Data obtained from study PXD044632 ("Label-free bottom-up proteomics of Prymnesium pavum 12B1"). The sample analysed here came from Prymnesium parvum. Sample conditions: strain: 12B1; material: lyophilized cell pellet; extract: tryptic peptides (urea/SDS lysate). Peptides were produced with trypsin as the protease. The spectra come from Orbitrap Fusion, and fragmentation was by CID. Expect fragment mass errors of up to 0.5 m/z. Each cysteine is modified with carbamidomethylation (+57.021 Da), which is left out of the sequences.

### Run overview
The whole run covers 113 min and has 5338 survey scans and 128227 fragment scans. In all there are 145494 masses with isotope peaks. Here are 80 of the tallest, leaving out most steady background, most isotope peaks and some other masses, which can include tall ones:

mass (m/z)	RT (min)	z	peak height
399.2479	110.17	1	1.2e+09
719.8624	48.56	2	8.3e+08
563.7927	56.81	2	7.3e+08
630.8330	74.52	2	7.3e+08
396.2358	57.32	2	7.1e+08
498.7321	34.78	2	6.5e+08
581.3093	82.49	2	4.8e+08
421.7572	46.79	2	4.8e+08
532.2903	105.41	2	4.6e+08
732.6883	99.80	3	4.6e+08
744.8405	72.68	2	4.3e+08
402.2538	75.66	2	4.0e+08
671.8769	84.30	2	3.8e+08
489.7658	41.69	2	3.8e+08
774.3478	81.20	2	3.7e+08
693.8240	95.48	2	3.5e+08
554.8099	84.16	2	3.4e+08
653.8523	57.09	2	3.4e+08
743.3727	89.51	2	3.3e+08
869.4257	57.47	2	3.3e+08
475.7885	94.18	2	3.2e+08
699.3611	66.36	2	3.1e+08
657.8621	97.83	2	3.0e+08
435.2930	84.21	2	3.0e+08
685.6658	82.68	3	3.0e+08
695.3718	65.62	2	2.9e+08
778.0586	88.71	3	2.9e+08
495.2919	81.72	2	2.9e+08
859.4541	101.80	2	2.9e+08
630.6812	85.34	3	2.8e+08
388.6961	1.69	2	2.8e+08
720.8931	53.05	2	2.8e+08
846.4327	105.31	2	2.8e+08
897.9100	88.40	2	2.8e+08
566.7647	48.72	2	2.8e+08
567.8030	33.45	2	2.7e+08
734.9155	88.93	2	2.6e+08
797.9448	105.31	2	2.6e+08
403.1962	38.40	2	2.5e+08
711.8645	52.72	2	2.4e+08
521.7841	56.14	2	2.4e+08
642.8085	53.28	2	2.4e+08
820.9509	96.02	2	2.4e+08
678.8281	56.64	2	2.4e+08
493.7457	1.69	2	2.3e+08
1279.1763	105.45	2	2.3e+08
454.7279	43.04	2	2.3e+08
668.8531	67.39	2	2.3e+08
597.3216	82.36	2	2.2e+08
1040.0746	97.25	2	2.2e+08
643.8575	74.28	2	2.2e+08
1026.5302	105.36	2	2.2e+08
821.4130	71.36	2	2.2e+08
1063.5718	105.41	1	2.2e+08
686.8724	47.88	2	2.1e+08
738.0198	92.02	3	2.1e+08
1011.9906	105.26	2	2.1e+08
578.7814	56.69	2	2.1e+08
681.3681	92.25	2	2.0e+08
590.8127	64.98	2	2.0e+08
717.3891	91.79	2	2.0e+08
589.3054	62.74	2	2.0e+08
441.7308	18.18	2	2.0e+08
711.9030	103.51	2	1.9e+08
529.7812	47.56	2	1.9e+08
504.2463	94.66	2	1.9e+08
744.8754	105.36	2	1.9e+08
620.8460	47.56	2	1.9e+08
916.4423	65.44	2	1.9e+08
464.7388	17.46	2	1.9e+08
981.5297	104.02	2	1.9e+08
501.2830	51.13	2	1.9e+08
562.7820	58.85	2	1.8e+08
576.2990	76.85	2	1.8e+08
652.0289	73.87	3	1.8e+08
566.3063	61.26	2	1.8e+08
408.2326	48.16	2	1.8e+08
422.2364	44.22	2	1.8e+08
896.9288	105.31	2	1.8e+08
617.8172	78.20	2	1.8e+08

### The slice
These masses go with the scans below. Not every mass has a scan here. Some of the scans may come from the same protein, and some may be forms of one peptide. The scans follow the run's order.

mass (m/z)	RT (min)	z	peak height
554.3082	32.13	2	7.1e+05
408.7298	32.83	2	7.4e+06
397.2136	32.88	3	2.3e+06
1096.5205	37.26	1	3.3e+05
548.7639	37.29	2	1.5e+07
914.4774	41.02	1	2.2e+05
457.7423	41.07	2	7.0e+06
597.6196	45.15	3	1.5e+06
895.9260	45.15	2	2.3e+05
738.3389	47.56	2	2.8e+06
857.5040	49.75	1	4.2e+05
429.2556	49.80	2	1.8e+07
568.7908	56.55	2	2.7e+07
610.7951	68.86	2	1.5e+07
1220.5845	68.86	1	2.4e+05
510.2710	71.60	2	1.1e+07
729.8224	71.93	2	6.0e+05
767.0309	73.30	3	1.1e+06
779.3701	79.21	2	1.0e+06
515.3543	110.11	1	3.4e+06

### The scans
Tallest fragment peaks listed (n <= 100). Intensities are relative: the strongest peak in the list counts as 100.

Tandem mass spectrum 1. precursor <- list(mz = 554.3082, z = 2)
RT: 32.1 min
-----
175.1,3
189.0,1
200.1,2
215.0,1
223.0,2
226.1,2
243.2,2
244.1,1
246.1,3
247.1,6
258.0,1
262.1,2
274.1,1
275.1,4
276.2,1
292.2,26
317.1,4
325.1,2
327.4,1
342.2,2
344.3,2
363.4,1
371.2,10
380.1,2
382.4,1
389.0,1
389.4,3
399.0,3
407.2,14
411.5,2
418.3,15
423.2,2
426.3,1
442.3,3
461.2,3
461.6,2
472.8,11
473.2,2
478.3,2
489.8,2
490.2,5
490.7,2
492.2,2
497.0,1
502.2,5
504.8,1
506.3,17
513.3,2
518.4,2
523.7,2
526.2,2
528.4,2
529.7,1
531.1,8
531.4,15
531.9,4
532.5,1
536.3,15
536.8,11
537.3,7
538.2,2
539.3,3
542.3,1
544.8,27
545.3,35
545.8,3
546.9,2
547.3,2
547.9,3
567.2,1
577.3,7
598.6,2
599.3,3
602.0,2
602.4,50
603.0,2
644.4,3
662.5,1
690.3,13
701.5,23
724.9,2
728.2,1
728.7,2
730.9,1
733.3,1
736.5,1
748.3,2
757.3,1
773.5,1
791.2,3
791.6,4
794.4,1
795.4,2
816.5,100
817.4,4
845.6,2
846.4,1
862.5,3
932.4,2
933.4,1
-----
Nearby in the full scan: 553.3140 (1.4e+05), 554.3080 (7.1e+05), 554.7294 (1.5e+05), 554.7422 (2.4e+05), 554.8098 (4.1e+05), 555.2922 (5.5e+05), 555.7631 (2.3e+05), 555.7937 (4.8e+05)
Ion assignments: {"y1": 175.1, "y2": 246.1, "y3": 317.1, "y4": 418.3, "y5": 531.4, "y6": 602.4, "y7": 701.5, "y8": 816.5, "y9²⁺": 472.8, "b2": 292.2, "b3": 407.2, "b4": 506.3, "b5": 577.3, "b6": 690.3, "b7": 791.6, "b8": 862.5, "b2-NH3": 275.1, "a4": 478.3, "precursor-H2O²⁺": 545.3, "y8 iso1": 817.4}
Putative peptide: YKDVALTAAR [0.99]
Source protein: Acetyl-CoA carboxylase (AB1Y20_014521, A0AB34IBJ9)

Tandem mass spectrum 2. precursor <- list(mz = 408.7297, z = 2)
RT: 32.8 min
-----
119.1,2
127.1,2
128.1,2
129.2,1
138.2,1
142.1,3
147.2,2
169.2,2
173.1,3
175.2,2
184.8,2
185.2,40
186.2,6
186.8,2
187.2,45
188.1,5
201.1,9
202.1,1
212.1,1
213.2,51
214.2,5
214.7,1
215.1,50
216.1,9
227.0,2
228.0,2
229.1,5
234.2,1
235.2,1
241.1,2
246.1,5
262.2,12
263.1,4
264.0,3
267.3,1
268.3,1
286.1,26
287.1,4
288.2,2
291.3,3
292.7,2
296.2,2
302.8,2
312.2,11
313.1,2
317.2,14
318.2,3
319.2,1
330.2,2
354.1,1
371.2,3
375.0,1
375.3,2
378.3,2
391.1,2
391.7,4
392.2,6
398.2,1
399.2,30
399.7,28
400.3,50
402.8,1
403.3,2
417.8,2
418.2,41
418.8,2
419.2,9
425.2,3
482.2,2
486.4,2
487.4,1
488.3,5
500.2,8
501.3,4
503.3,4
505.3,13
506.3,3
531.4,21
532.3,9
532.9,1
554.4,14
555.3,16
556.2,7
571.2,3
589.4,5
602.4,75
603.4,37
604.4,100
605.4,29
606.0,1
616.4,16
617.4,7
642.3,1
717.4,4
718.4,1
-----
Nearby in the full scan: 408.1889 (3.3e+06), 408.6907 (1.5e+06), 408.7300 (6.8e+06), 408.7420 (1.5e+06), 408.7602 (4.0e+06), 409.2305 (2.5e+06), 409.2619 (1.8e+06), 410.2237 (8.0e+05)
Compared with scan 1, this peptide measures about 291.16 Da lighter. The peaks in common include scan 1's y1, y2, y3, y4, y5 and y6. Shifted by that mass: scan 1's b4 to 215.1 (b2 here), b5 to 286.1 (b3 here), b6 to 399.2 (b4 here), b7 to 500.2 (b5 here), b8 to 571.2 (b6 here).
Ion assignments: {"y1": 175.2, "y2": 246.1, "y3": 317.2, "y4": 418.2, "y5": 531.4, "y6": 602.4, "b2": 215.1, "b3": 286.1, "b4": 399.2, "b5": 500.2, "b6": 571.2, "a2": 187.2, "a4": 371.2, "precursor-H2O²⁺": 399.7, "y5 iso1": 532.3, "y6 iso1": 603.4}
Putative peptide: DVALTAAR [0.99]
Source protein: Acetyl-CoA carboxylase (AB1Y20_014521, A0AB34IBJ9)

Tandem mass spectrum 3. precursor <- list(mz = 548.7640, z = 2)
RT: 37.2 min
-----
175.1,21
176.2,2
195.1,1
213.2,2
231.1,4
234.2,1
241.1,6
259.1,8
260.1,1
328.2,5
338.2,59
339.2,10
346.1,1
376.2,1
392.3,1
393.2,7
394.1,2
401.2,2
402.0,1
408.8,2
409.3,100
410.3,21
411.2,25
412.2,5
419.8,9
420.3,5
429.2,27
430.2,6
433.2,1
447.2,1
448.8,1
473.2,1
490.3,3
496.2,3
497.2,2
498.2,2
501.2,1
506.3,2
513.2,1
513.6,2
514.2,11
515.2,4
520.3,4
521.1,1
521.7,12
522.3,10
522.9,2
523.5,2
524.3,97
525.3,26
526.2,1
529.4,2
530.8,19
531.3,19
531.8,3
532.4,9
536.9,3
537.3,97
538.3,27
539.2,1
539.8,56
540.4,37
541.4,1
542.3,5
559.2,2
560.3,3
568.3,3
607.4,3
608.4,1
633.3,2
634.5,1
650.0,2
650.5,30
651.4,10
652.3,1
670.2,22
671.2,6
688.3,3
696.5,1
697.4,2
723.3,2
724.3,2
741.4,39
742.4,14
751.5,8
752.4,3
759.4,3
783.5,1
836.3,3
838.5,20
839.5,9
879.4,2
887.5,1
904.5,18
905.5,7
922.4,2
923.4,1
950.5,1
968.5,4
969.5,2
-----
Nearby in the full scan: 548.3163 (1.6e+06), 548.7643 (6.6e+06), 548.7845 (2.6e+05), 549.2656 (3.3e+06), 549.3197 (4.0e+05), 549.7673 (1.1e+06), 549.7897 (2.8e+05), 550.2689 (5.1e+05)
Ion assignments: {"y1": 175.1, "y2": 338.2, "y3": 409.3, "y4": 537.3, "y5": 650.5, "y6": 751.5, "y7": 838.5, "y7²⁺": 419.8, "b2": 259.1, "b5": 560.3, "b6": 688.3, "b7": 759.4, "b8": 922.4, "y4-NH3": 520.3, "y5-NH3": 633.3, "b2-H2O": 241.1, "b3-H2O": 328.2, "b4-H2O": 429.2, "b5-H2O": 542.3, "b7-H2O": 741.4, "b8-H2O": 904.5, "a2": 231.1, "precursor-H2O²⁺": 539.8, "y3 iso1": 410.3, "b4-H2O iso1": 430.2, "y4-NH3 iso1": 521.1, "y4 iso1": 538.3, "y5 iso1": 651.4, "y6 iso1": 752.4, "y7 iso1": 839.5, "b8 iso1": 923.4}
Putative peptide: EESTLQAYR [0.99]
Source protein: Acetyl-CoA carboxylase (AB1Y20_014521, A0AB34IBJ9)

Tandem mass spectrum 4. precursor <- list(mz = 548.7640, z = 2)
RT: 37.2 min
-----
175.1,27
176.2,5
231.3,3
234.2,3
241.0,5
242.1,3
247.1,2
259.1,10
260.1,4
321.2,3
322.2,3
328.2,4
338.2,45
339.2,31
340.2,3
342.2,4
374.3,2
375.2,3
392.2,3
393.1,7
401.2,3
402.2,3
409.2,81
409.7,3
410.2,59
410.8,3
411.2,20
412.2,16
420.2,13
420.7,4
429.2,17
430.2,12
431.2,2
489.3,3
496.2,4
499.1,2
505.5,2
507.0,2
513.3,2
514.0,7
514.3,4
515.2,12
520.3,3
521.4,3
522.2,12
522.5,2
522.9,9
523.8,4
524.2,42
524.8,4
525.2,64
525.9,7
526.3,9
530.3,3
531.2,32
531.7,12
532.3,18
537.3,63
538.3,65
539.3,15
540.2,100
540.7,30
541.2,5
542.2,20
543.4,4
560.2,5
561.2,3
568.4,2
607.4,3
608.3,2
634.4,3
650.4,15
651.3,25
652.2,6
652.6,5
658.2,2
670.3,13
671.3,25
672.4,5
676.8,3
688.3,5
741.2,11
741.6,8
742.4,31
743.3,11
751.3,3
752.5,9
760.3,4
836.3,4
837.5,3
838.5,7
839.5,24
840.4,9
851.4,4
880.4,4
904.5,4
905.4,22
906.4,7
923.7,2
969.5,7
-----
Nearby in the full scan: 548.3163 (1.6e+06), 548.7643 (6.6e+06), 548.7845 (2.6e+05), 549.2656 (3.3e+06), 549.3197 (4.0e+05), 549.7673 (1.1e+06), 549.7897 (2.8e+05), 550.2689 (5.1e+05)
Same precursor as scan 3 and at about the same time. The peaks in common include that scan's b6, y1, y2, y3, y4, y5, y7 and y7²⁺.
Ion assignments: {"y1": 175.1, "y2": 338.2, "y3": 409.2, "y4": 537.3, "y5": 650.4, "y7": 838.5, "y7²⁺": 420.2, "b2": 259.1, "b5": 560.2, "b6": 688.3, "y2-NH3": 321.2, "y3-NH3": 392.2, "y4-NH3": 520.3, "b2-H2O": 241.0, "b3-H2O": 328.2, "b4-H2O": 429.2, "b5-H2O": 542.2, "b6-H2O": 670.3, "b6-NH3": 671.3, "b8-H2O": 904.5, "b8-NH3": 905.4, "precursor-H2O²⁺": 540.2, "b5-H2O iso1": 543.4, "b6-NH3 iso1": 672.4, "b8-NH3 iso1": 906.4}
Putative peptide: EESTLQAYR [0.99]
Source protein: Acetyl-CoA carboxylase (AB1Y20_014521, A0AB34IBJ9)

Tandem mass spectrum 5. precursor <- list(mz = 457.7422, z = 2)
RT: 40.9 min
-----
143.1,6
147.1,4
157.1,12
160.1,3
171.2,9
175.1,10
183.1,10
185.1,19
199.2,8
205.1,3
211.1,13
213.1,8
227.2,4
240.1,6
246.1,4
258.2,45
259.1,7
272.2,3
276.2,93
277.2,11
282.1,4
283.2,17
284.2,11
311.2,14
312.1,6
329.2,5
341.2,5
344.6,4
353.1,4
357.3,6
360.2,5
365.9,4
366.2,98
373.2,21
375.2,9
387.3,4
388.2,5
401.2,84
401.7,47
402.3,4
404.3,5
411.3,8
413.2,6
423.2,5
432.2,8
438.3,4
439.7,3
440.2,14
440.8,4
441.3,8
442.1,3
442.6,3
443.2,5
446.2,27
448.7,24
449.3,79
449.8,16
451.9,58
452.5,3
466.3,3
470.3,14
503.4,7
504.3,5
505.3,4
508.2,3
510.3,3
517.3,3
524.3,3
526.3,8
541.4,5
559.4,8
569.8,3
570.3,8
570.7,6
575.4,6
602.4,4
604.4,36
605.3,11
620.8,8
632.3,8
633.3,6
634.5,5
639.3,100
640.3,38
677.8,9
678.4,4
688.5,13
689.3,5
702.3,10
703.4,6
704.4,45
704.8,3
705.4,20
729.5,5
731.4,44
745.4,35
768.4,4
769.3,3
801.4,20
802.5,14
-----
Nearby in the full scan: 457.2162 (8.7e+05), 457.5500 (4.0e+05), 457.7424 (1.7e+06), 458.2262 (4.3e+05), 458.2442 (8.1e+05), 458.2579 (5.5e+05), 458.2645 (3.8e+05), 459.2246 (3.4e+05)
Ion assignments: {"y1": 147.1, "y2": 276.2, "y6": 704.4, "y7": 801.4, "y7²⁺": 401.2, "b2": 211.1, "b3": 282.1, "b4": 411.3, "b5": 524.3, "b6": 639.3, "b7": 768.4, "y3-H2O": 373.2, "a2": 183.1, "precursor-H2O²⁺": 448.7, "b6 iso1": 640.3}
Putative peptide: LPAELDEK [0.99]
Source protein: Acetyl-CoA carboxylase (AB1Y20_014521, A0AB34IBJ9)

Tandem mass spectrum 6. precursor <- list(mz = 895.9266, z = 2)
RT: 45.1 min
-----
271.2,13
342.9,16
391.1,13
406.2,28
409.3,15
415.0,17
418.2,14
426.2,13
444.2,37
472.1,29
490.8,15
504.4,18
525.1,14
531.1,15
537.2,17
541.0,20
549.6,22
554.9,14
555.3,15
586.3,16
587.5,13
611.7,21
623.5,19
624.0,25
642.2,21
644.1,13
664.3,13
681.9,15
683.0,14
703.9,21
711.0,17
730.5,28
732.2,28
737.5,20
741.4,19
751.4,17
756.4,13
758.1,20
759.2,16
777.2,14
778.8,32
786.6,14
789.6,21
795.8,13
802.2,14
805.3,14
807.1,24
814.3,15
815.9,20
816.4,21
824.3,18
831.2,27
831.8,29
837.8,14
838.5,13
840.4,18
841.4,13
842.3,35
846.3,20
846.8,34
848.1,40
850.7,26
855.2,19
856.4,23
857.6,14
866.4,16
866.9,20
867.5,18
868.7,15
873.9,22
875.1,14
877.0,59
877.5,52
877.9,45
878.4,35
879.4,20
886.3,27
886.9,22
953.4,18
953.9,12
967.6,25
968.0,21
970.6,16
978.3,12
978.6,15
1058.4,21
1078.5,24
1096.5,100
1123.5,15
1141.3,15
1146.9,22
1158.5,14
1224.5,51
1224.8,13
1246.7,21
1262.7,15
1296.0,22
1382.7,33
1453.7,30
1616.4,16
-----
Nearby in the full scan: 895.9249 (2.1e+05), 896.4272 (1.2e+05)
Against scan 3, the neutral mass is about 694.33 Da heavier. The peaks in common include that scan's y4, y6 and y7. Moved by the same mass: scan 3's b2 to 953.4 (b9 here), b7 to 1453.7 (b14 here).
Ion assignments: {"y4": 537.2, "y6": 751.4, "y7": 838.5, "y8": 967.6, "y9": 1096.5, "y10": 1224.5, "y12": 1382.7, "y14²⁺": 778.8, "b8": 824.3, "b9": 953.4, "b14": 1453.7, "y9-H2O": 1078.5, "b11-H2O": 1123.5, "y3 or b4": 409.3, "precursor-H2O²⁺": 886.9}
Putative peptide: YASSSAKEESTLQAYR [0.99]
Source protein: Acetyl-CoA carboxylase (AB1Y20_014521, A0AB34IBJ9)

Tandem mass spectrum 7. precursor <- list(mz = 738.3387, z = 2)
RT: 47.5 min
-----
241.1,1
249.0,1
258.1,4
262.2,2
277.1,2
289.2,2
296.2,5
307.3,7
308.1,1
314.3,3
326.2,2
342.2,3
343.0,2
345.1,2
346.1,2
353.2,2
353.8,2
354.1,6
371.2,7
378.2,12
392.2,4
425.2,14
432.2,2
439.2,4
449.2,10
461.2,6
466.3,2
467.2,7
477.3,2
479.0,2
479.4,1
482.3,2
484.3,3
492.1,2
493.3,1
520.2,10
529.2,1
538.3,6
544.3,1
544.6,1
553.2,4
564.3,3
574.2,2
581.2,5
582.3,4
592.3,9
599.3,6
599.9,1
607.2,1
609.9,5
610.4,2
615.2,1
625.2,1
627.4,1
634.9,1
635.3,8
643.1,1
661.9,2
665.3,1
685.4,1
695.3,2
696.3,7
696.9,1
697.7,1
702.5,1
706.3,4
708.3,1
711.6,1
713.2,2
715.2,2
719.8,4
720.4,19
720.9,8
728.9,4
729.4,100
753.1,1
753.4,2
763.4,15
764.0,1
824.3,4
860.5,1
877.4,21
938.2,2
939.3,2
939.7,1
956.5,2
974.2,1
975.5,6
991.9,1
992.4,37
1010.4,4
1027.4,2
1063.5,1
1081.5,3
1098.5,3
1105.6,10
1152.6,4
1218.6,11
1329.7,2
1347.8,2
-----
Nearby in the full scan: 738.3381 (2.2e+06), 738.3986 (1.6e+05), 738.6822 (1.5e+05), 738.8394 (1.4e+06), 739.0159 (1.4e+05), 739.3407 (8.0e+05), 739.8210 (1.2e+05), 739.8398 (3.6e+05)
Ion assignments: {"y2": 307.3, "y3": 378.2, "y4": 449.2, "y5": 520.2, "y6": 635.3, "y7": 706.3, "y8": 763.4, "y9": 877.4, "y9²⁺": 439.2, "y10": 992.4, "y11": 1105.6, "y12": 1218.6, "y12²⁺": 609.9, "y13": 1347.8, "b2": 258.1, "b3": 371.2, "b4": 484.3, "b5": 599.3, "b9": 956.5, "b11": 1098.5, "y10-NH3": 975.5, "b3-NH3": 354.1, "b4-H2O": 466.3, "b4-NH3": 467.2, "b5-H2O": 581.2, "b6-NH3": 696.3, "b10-NH3": 1010.4, "b11-NH3": 1081.5, "b12-NH3": 1152.6, "precursor-H2O²⁺": 729.4}
Putative peptide: QELLDNGADAAACK [0.99]
Source protein: Acetyl-CoA carboxylase (AB1Y20_014521, A0AB34IBJ9)

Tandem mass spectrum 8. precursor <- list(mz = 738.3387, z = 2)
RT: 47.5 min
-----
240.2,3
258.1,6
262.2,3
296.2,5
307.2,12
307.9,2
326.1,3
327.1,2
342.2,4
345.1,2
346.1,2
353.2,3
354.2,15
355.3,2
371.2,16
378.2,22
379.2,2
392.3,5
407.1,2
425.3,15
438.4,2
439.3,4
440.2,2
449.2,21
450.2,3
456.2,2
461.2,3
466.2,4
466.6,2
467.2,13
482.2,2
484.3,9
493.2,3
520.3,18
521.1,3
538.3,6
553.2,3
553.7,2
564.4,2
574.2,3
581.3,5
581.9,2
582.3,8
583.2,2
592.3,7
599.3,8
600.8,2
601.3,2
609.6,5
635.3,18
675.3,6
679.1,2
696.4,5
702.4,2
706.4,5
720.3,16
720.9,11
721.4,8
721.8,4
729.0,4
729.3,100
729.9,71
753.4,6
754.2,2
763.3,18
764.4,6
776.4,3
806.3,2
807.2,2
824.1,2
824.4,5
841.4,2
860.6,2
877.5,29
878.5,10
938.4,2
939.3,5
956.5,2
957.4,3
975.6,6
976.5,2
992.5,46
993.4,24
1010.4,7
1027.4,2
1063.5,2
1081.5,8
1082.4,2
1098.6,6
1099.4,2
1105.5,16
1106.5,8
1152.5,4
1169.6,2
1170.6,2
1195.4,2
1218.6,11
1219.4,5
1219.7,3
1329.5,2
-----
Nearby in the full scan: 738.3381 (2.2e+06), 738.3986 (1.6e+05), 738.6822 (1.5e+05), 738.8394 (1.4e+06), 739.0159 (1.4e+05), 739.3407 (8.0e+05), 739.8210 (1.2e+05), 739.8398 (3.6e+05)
The same precursor as scan 7 and at about the same time. The peaks in common include scan 7's y6, y7, y8, y9, y9²⁺, y10, y11 and y12.
Ion assignments: {"y2": 307.2, "y3": 378.2, "y4": 449.2, "y5": 520.3, "y6": 635.3, "y7": 706.4, "y8": 763.3, "y9": 877.5, "y9²⁺": 439.3, "y10": 992.5, "y11": 1105.5, "y11²⁺": 553.2, "y12": 1218.6, "b2": 258.1, "b3": 371.2, "b4": 484.3, "b5": 599.3, "b8": 841.4, "b9": 956.5, "b10": 1027.4, "b11": 1098.6, "b12": 1169.6, "b2-H2O": 240.2, "b3-H2O": 353.2, "b3-NH3": 354.2, "b4-H2O": 466.2, "b4-NH3": 467.2, "b5-H2O": 581.3, "b5-NH3": 582.3, "b6-NH3": 696.4, "b7-NH3": 753.4, "b8-NH3": 824.4, "b9-H2O": 938.4, "b9-NH3": 939.3, "b10-NH3": 1010.4, "b11-NH3": 1081.5, "b12-NH3": 1152.5, "precursor-H2O²⁺": 729.3, "b3-NH3 iso1": 355.3, "y3 iso1": 379.2, "y4 iso1": 450.2, "y5 iso1": 521.1, "b5-NH3 iso1": 583.2, "b7-NH3 iso1": 754.2, "y8 iso1": 764.4, "y9 iso1": 878.5, "y10 iso1": 993.4, "b11-NH3 iso1": 1082.4, "b11 iso1": 1099.4, "y11 iso1": 1106.5, "b12 iso1": 1170.6, "y12 iso1": 1219.4}
Putative peptide: QELLDNGADAAACK [0.99]
Source protein: Acetyl-CoA carboxylase (AB1Y20_014521, A0AB34IBJ9)

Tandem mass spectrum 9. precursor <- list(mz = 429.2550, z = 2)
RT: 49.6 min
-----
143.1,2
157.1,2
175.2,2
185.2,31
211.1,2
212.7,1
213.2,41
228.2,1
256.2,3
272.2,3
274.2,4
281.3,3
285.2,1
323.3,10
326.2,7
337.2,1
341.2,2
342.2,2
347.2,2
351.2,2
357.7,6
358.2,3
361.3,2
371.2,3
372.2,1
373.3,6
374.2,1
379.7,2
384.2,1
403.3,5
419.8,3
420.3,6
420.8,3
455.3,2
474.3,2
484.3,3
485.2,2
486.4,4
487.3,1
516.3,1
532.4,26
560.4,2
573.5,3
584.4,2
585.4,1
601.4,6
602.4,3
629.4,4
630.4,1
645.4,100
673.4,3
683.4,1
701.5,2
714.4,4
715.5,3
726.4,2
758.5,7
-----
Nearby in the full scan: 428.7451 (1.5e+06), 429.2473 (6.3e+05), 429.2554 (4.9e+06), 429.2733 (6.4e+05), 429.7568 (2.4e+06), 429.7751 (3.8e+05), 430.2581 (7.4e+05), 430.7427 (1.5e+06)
Ion assignments: {"y2": 274.2, "y3": 403.3, "y4": 532.4, "y5": 645.4, "y5²⁺": 323.3, "y6": 758.5, "b2": 213.2, "b3": 326.2, "b4": 455.3, "y2-H2O": 256.2, "a2": 185.2, "precursor-H2O²⁺": 420.3}
Putative peptide: VLIEEVR [0.98]
Source protein: Acetyl-CoA carboxylase (AB1Y20_014521, A0AB34IBJ9)

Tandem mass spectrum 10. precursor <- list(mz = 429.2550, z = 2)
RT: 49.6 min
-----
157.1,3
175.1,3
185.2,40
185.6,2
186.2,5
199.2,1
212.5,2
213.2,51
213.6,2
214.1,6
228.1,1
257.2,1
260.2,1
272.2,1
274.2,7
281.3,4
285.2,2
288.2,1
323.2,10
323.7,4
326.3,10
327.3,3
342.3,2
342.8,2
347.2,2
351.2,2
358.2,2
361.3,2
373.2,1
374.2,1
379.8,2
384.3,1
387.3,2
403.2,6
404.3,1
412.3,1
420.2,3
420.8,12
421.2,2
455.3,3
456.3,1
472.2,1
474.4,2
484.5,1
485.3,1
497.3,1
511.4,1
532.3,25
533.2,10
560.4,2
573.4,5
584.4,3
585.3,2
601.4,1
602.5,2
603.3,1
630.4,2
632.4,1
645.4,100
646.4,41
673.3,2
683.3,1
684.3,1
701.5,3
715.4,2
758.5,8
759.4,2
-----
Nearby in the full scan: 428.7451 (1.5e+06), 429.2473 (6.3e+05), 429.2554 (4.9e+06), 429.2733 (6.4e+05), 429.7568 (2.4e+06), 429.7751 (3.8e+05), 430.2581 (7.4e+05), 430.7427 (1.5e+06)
The same precursor as scan 9 and at about the same time. Recurring here: scan 9's b3, b4, y2, y3, y4, y5, y5²⁺ and y6.
Ion assignments: {"y1": 175.1, "y2": 274.2, "y3": 403.2, "y4": 532.3, "y5": 645.4, "y5²⁺": 323.2, "y6": 758.5, "b2": 213.2, "b3": 326.3, "b4": 455.3, "b5": 584.4, "y1-H2O": 157.1, "a2": 185.2, "y3 iso1": 404.3, "b4 iso1": 456.3, "y4 iso1": 533.2, "y5 iso1": 646.4, "y6 iso1": 759.4}
Putative peptide: VLIEEVR [0.98]
Source protein: Acetyl-CoA carboxylase (AB1Y20_014521, A0AB34IBJ9)

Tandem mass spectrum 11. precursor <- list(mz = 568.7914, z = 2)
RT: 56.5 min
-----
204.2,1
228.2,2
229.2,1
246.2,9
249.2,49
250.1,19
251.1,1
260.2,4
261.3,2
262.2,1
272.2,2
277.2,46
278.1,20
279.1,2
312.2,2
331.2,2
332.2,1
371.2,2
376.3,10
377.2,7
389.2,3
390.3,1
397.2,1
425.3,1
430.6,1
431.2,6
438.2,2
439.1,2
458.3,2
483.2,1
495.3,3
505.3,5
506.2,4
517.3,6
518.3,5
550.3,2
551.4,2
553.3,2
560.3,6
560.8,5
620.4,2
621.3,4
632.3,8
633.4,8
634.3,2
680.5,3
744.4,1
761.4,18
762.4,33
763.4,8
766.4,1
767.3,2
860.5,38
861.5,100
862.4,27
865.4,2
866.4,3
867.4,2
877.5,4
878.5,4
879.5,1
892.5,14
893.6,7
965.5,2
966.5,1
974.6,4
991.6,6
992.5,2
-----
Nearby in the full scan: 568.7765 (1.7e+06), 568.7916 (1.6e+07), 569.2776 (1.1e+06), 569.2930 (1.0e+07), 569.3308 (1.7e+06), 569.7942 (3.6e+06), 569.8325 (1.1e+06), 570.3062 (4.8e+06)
Ion assignments: {"y2": 260.2, "y3": 389.2, "y5": 517.3, "y6": 632.3, "y7": 761.4, "y8": 860.5, "b2": 277.2, "b3": 376.3, "b4": 505.3, "b5": 620.4, "b8": 877.5, "a2": 249.2}
Putative peptide: YLVEDGAEIK [0.99]
Source protein: Acetyl-CoA carboxylase (AB1Y20_014521, A0AB34IBJ9)

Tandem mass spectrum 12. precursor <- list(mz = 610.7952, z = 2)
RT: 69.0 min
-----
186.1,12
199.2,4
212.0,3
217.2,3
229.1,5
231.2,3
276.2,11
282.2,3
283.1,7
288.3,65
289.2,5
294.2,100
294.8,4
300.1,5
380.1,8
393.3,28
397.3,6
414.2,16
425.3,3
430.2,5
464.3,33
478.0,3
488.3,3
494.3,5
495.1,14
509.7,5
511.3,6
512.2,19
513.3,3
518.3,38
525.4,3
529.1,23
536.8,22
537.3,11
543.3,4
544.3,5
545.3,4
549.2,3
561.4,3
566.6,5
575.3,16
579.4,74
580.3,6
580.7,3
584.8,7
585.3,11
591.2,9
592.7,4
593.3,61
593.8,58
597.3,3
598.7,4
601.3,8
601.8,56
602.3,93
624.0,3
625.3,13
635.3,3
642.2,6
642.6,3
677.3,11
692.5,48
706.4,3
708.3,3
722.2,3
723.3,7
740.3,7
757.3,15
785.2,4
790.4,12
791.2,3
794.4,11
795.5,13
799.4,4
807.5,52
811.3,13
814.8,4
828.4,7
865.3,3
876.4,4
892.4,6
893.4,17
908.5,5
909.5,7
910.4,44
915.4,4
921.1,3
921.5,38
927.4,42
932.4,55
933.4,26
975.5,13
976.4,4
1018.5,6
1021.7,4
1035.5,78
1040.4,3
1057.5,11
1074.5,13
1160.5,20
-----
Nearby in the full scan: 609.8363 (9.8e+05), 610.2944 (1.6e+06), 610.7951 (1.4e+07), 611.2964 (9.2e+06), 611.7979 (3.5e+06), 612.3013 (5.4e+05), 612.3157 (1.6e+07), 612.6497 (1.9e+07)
Ion assignments: {"y2": 294.2, "y3": 393.3, "y4": 464.3, "y5": 579.4, "y6": 692.5, "y7": 807.5, "y8": 921.5, "y9": 1035.5, "y9²⁺": 518.3, "y10²⁺": 575.3, "b2": 186.1, "b3": 300.1, "b4": 414.2, "b5": 529.1, "b6": 642.2, "b7": 757.3, "b8": 828.4, "b9": 927.4, "b10": 1074.5, "y2-H2O": 276.2, "y5-H2O": 561.4, "y7-NH3": 790.4, "y9-NH3": 1018.5, "b3-H2O": 282.2, "b3-NH3": 283.1, "b4-NH3": 397.3, "b5-H2O": 511.3, "b5-NH3": 512.2, "b6-NH3": 625.3, "b7-NH3": 740.3, "b8-NH3": 811.3, "b9-H2O": 909.5, "b9-NH3": 910.4, "b10-NH3": 1057.5, "precursor-H2O²⁺": 602.3, "b5-NH3 iso1": 513.3, "y5 iso1": 580.3, "y7-NH3 iso1": 791.2}
Putative peptide: ANNNDLDAVFK [0.99]
Source protein: Acetyl-CoA carboxylase (AB1Y20_014521, A0AB34IBJ9)

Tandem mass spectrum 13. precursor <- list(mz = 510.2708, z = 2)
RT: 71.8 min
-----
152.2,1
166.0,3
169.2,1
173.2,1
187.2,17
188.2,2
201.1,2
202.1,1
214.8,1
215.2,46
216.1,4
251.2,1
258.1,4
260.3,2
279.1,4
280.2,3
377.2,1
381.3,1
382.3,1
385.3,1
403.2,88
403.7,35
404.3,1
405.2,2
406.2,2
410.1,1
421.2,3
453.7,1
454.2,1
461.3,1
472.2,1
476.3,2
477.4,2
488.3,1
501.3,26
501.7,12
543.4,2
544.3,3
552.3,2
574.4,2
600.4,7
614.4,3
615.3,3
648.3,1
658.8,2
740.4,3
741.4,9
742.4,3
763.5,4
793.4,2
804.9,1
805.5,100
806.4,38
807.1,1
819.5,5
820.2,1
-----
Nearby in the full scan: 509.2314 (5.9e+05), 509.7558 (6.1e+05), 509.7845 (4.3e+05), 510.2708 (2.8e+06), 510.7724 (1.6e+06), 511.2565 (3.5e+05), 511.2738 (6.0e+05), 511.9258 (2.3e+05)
Ion assignments: {"y2": 260.3, "y7": 805.5, "y7²⁺": 403.2, "b2": 215.2, "y5-H2O": 543.4, "y5-NH3": 544.3, "a2": 187.2, "precursor-H2O²⁺": 501.3, "y7 iso1": 806.4}
Putative peptide: ITPFDGELK [0.40]
Source protein: Acetyl-CoA carboxylase (AB1Y20_014521, A0AB34IBJ9), if the peptide is right

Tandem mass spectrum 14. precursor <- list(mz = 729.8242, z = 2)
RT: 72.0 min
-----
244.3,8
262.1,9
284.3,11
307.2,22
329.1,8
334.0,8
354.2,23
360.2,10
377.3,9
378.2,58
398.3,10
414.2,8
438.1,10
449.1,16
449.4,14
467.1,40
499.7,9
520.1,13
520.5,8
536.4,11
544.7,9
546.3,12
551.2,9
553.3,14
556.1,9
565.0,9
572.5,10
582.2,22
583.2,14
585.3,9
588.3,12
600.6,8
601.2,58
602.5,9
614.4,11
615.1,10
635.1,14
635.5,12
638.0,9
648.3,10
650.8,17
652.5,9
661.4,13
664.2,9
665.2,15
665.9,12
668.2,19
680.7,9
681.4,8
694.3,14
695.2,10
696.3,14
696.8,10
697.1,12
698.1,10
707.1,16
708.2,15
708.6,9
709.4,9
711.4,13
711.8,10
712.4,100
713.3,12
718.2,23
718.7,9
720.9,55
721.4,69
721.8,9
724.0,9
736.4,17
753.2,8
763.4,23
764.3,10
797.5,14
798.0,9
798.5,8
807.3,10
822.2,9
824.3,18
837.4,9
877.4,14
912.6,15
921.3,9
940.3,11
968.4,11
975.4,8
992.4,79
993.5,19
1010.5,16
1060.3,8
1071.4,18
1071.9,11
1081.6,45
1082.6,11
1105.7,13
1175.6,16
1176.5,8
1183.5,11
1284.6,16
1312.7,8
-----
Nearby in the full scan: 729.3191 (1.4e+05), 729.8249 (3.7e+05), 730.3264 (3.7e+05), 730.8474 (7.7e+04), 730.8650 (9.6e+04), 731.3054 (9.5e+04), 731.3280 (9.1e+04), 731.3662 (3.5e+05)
Compared with scan 7, the neutral mass is about 17.03 Da lighter. Recurring here: scan 7's y2, y3, y5, y6, y8, y9, y10 and y11. Shifted by that mass: scan 7's b3 to 354.2, b4 to 467.1, b5 to 582.2, b11 to 1081.6.
Ion assignments: {"y2": 307.2, "y3": 378.2, "y5": 520.1, "y6": 635.1, "y8": 763.4, "y9": 877.4, "y10": 992.4, "y11": 1105.7, "b3": 354.2, "b4": 467.1, "b5": 582.2, "b6": 696.3, "b7": 753.2, "b8": 824.3, "b10": 1010.5, "b11": 1081.6, "b13": 1312.7, "y3-H2O": 360.2, "b8-NH3": 807.3, "b9-H2O": 921.3, "a6": 668.2, "y4 or b4-H2O": 449.1, "precursor-H2O²⁺": 720.9, "y8 iso1": 764.3, "y10 iso1": 993.5, "b11 iso1": 1082.6}
Putative peptide: (pyro)-QELLDNGADAAACK [0.99]
Source protein: Acetyl-CoA carboxylase (AB1Y20_014521, A0AB34IBJ9)

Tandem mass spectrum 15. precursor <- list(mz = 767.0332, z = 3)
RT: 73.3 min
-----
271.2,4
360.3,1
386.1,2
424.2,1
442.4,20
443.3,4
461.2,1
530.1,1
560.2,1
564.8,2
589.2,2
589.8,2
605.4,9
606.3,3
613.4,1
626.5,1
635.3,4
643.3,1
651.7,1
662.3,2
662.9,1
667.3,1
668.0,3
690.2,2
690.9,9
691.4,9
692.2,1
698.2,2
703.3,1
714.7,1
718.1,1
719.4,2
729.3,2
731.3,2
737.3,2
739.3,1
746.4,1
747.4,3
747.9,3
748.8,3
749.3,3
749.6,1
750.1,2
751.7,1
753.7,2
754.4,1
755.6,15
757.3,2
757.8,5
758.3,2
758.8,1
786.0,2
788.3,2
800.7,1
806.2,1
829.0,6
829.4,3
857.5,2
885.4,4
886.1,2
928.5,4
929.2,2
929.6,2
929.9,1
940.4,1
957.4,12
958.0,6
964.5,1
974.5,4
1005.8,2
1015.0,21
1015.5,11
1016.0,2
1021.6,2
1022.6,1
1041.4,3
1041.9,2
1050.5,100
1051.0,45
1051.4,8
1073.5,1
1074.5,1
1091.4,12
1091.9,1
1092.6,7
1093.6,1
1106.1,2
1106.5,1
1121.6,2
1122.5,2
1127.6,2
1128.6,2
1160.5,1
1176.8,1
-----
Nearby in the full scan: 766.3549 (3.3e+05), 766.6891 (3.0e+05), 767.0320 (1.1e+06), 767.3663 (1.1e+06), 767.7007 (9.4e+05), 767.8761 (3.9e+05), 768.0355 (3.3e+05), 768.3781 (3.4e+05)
Ion assignments: {"y11³⁺": 442.4, "y13²⁺": 747.4, "y14²⁺": 829.0, "y15²⁺": 885.4, "y17²⁺": 957.4, "y18²⁺": 1015.0, "y19²⁺": 1050.5, "b3": 271.2, "b4": 386.1, "y5-NH3": 605.4, "b8-H2O": 788.3, "y5-NH3 iso1": 606.3}
Putative peptide: AQADGSLYVAYGTENHQLYAK [0.99]
Source protein: Acetyl-CoA carboxylase (AB1Y20_014521, A0AB34IBJ9)

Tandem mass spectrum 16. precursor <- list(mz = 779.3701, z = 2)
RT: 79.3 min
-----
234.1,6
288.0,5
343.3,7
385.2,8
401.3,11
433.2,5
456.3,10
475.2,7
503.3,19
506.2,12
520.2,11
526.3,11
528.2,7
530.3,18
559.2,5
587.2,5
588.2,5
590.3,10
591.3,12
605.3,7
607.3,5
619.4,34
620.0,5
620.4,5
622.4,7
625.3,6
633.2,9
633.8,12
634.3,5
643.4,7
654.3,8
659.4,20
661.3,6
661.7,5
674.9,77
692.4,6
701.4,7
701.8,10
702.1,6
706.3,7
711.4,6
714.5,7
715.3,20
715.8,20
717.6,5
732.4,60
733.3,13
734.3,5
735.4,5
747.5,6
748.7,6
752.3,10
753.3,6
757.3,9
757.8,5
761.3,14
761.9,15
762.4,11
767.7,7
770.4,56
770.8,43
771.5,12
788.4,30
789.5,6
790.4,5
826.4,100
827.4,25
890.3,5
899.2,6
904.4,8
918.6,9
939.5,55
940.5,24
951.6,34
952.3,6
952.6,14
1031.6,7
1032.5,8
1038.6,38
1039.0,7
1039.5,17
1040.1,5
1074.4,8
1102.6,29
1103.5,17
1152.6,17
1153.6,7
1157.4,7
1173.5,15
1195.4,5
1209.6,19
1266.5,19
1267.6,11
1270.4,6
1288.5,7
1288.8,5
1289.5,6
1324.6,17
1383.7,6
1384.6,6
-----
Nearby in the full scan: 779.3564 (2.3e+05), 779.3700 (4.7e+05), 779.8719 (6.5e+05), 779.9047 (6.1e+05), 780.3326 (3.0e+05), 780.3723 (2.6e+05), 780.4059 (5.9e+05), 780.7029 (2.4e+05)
Ion assignments: {"y2": 234.1, "y4": 526.3, "y5": 654.3, "y6": 711.4, "y7": 826.4, "y8": 939.5, "y9": 1102.6, "y10": 1173.5, "y12²⁺": 701.4, "b4": 385.2, "b5": 456.3, "b6": 619.4, "b7": 732.4, "b9": 904.4, "b10": 1032.5, "b12": 1324.6, "y12-NH3": 1384.6, "b7-H2O": 714.5, "a6": 591.3, "precursor-H2O²⁺": 770.4, "b7 iso1": 733.3, "y7 iso1": 827.4, "y8 iso1": 940.5, "y9 iso1": 1103.5}
Putative peptide: GVIDAYIN(deam)GQYESK [0.98]
Source protein: Acetyl-CoA carboxylase (AB1Y20_014521, A0AB34IBJ9)

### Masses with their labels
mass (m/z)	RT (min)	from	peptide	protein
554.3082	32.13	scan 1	YKDVALTAAR	Acetyl-CoA carboxylase (A0AB34IBJ9)
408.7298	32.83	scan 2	DVALTAAR	Acetyl-CoA carboxylase (A0AB34IBJ9)
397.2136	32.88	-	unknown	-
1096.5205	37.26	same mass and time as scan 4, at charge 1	EESTLQAYR	Acetyl-CoA carboxylase (A0AB34IBJ9)
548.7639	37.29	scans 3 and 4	EESTLQAYR	Acetyl-CoA carboxylase (A0AB34IBJ9)
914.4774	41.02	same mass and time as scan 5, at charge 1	LPAELDEK	Acetyl-CoA carboxylase (A0AB34IBJ9)
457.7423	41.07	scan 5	LPAELDEK	Acetyl-CoA carboxylase (A0AB34IBJ9)
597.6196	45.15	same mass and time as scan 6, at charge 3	YASSSAKEESTLQAYR	Acetyl-CoA carboxylase (A0AB34IBJ9)
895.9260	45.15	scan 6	YASSSAKEESTLQAYR	Acetyl-CoA carboxylase (A0AB34IBJ9)
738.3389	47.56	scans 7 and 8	QELLDNGADAAACK	Acetyl-CoA carboxylase (A0AB34IBJ9)
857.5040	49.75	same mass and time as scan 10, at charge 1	VLIEEVR	Acetyl-CoA carboxylase (A0AB34IBJ9)
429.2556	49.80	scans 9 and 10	VLIEEVR	Acetyl-CoA carboxylase (A0AB34IBJ9)
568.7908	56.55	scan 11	YLVEDGAEIK	Acetyl-CoA carboxylase (A0AB34IBJ9)
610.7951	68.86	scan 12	ANNNDLDAVFK	Acetyl-CoA carboxylase (A0AB34IBJ9)
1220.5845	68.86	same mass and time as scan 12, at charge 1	ANNNDLDAVFK	Acetyl-CoA carboxylase (A0AB34IBJ9)
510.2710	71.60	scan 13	ITPFDGELK (only a guess)	Acetyl-CoA carboxylase (A0AB34IBJ9), if the peptide is right
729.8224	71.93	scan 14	(pyro)-QELLDNGADAAACK	Acetyl-CoA carboxylase (A0AB34IBJ9)
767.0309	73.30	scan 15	AQADGSLYVAYGTENHQLYAK	Acetyl-CoA carboxylase (A0AB34IBJ9)
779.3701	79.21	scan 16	GVIDAYIN(deam)GQYESK	Acetyl-CoA carboxylase (A0AB34IBJ9)
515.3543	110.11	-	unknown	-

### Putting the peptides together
- Scans 1, 2, 3, 4, 5, 6, 7, 8, 9, 10, 11, 12, 14, 15 and 16: 11 peptides of Acetyl-CoA carboxylase (AB1Y20_014521, A0AB34IBJ9). These scans cover residues 676-696, 733-742, 806-821, 854-860, 870-877, 907-920, 980-990, 1045-1054 and 1073-1086 of its 2184 residues. Scan 13 may belong here too.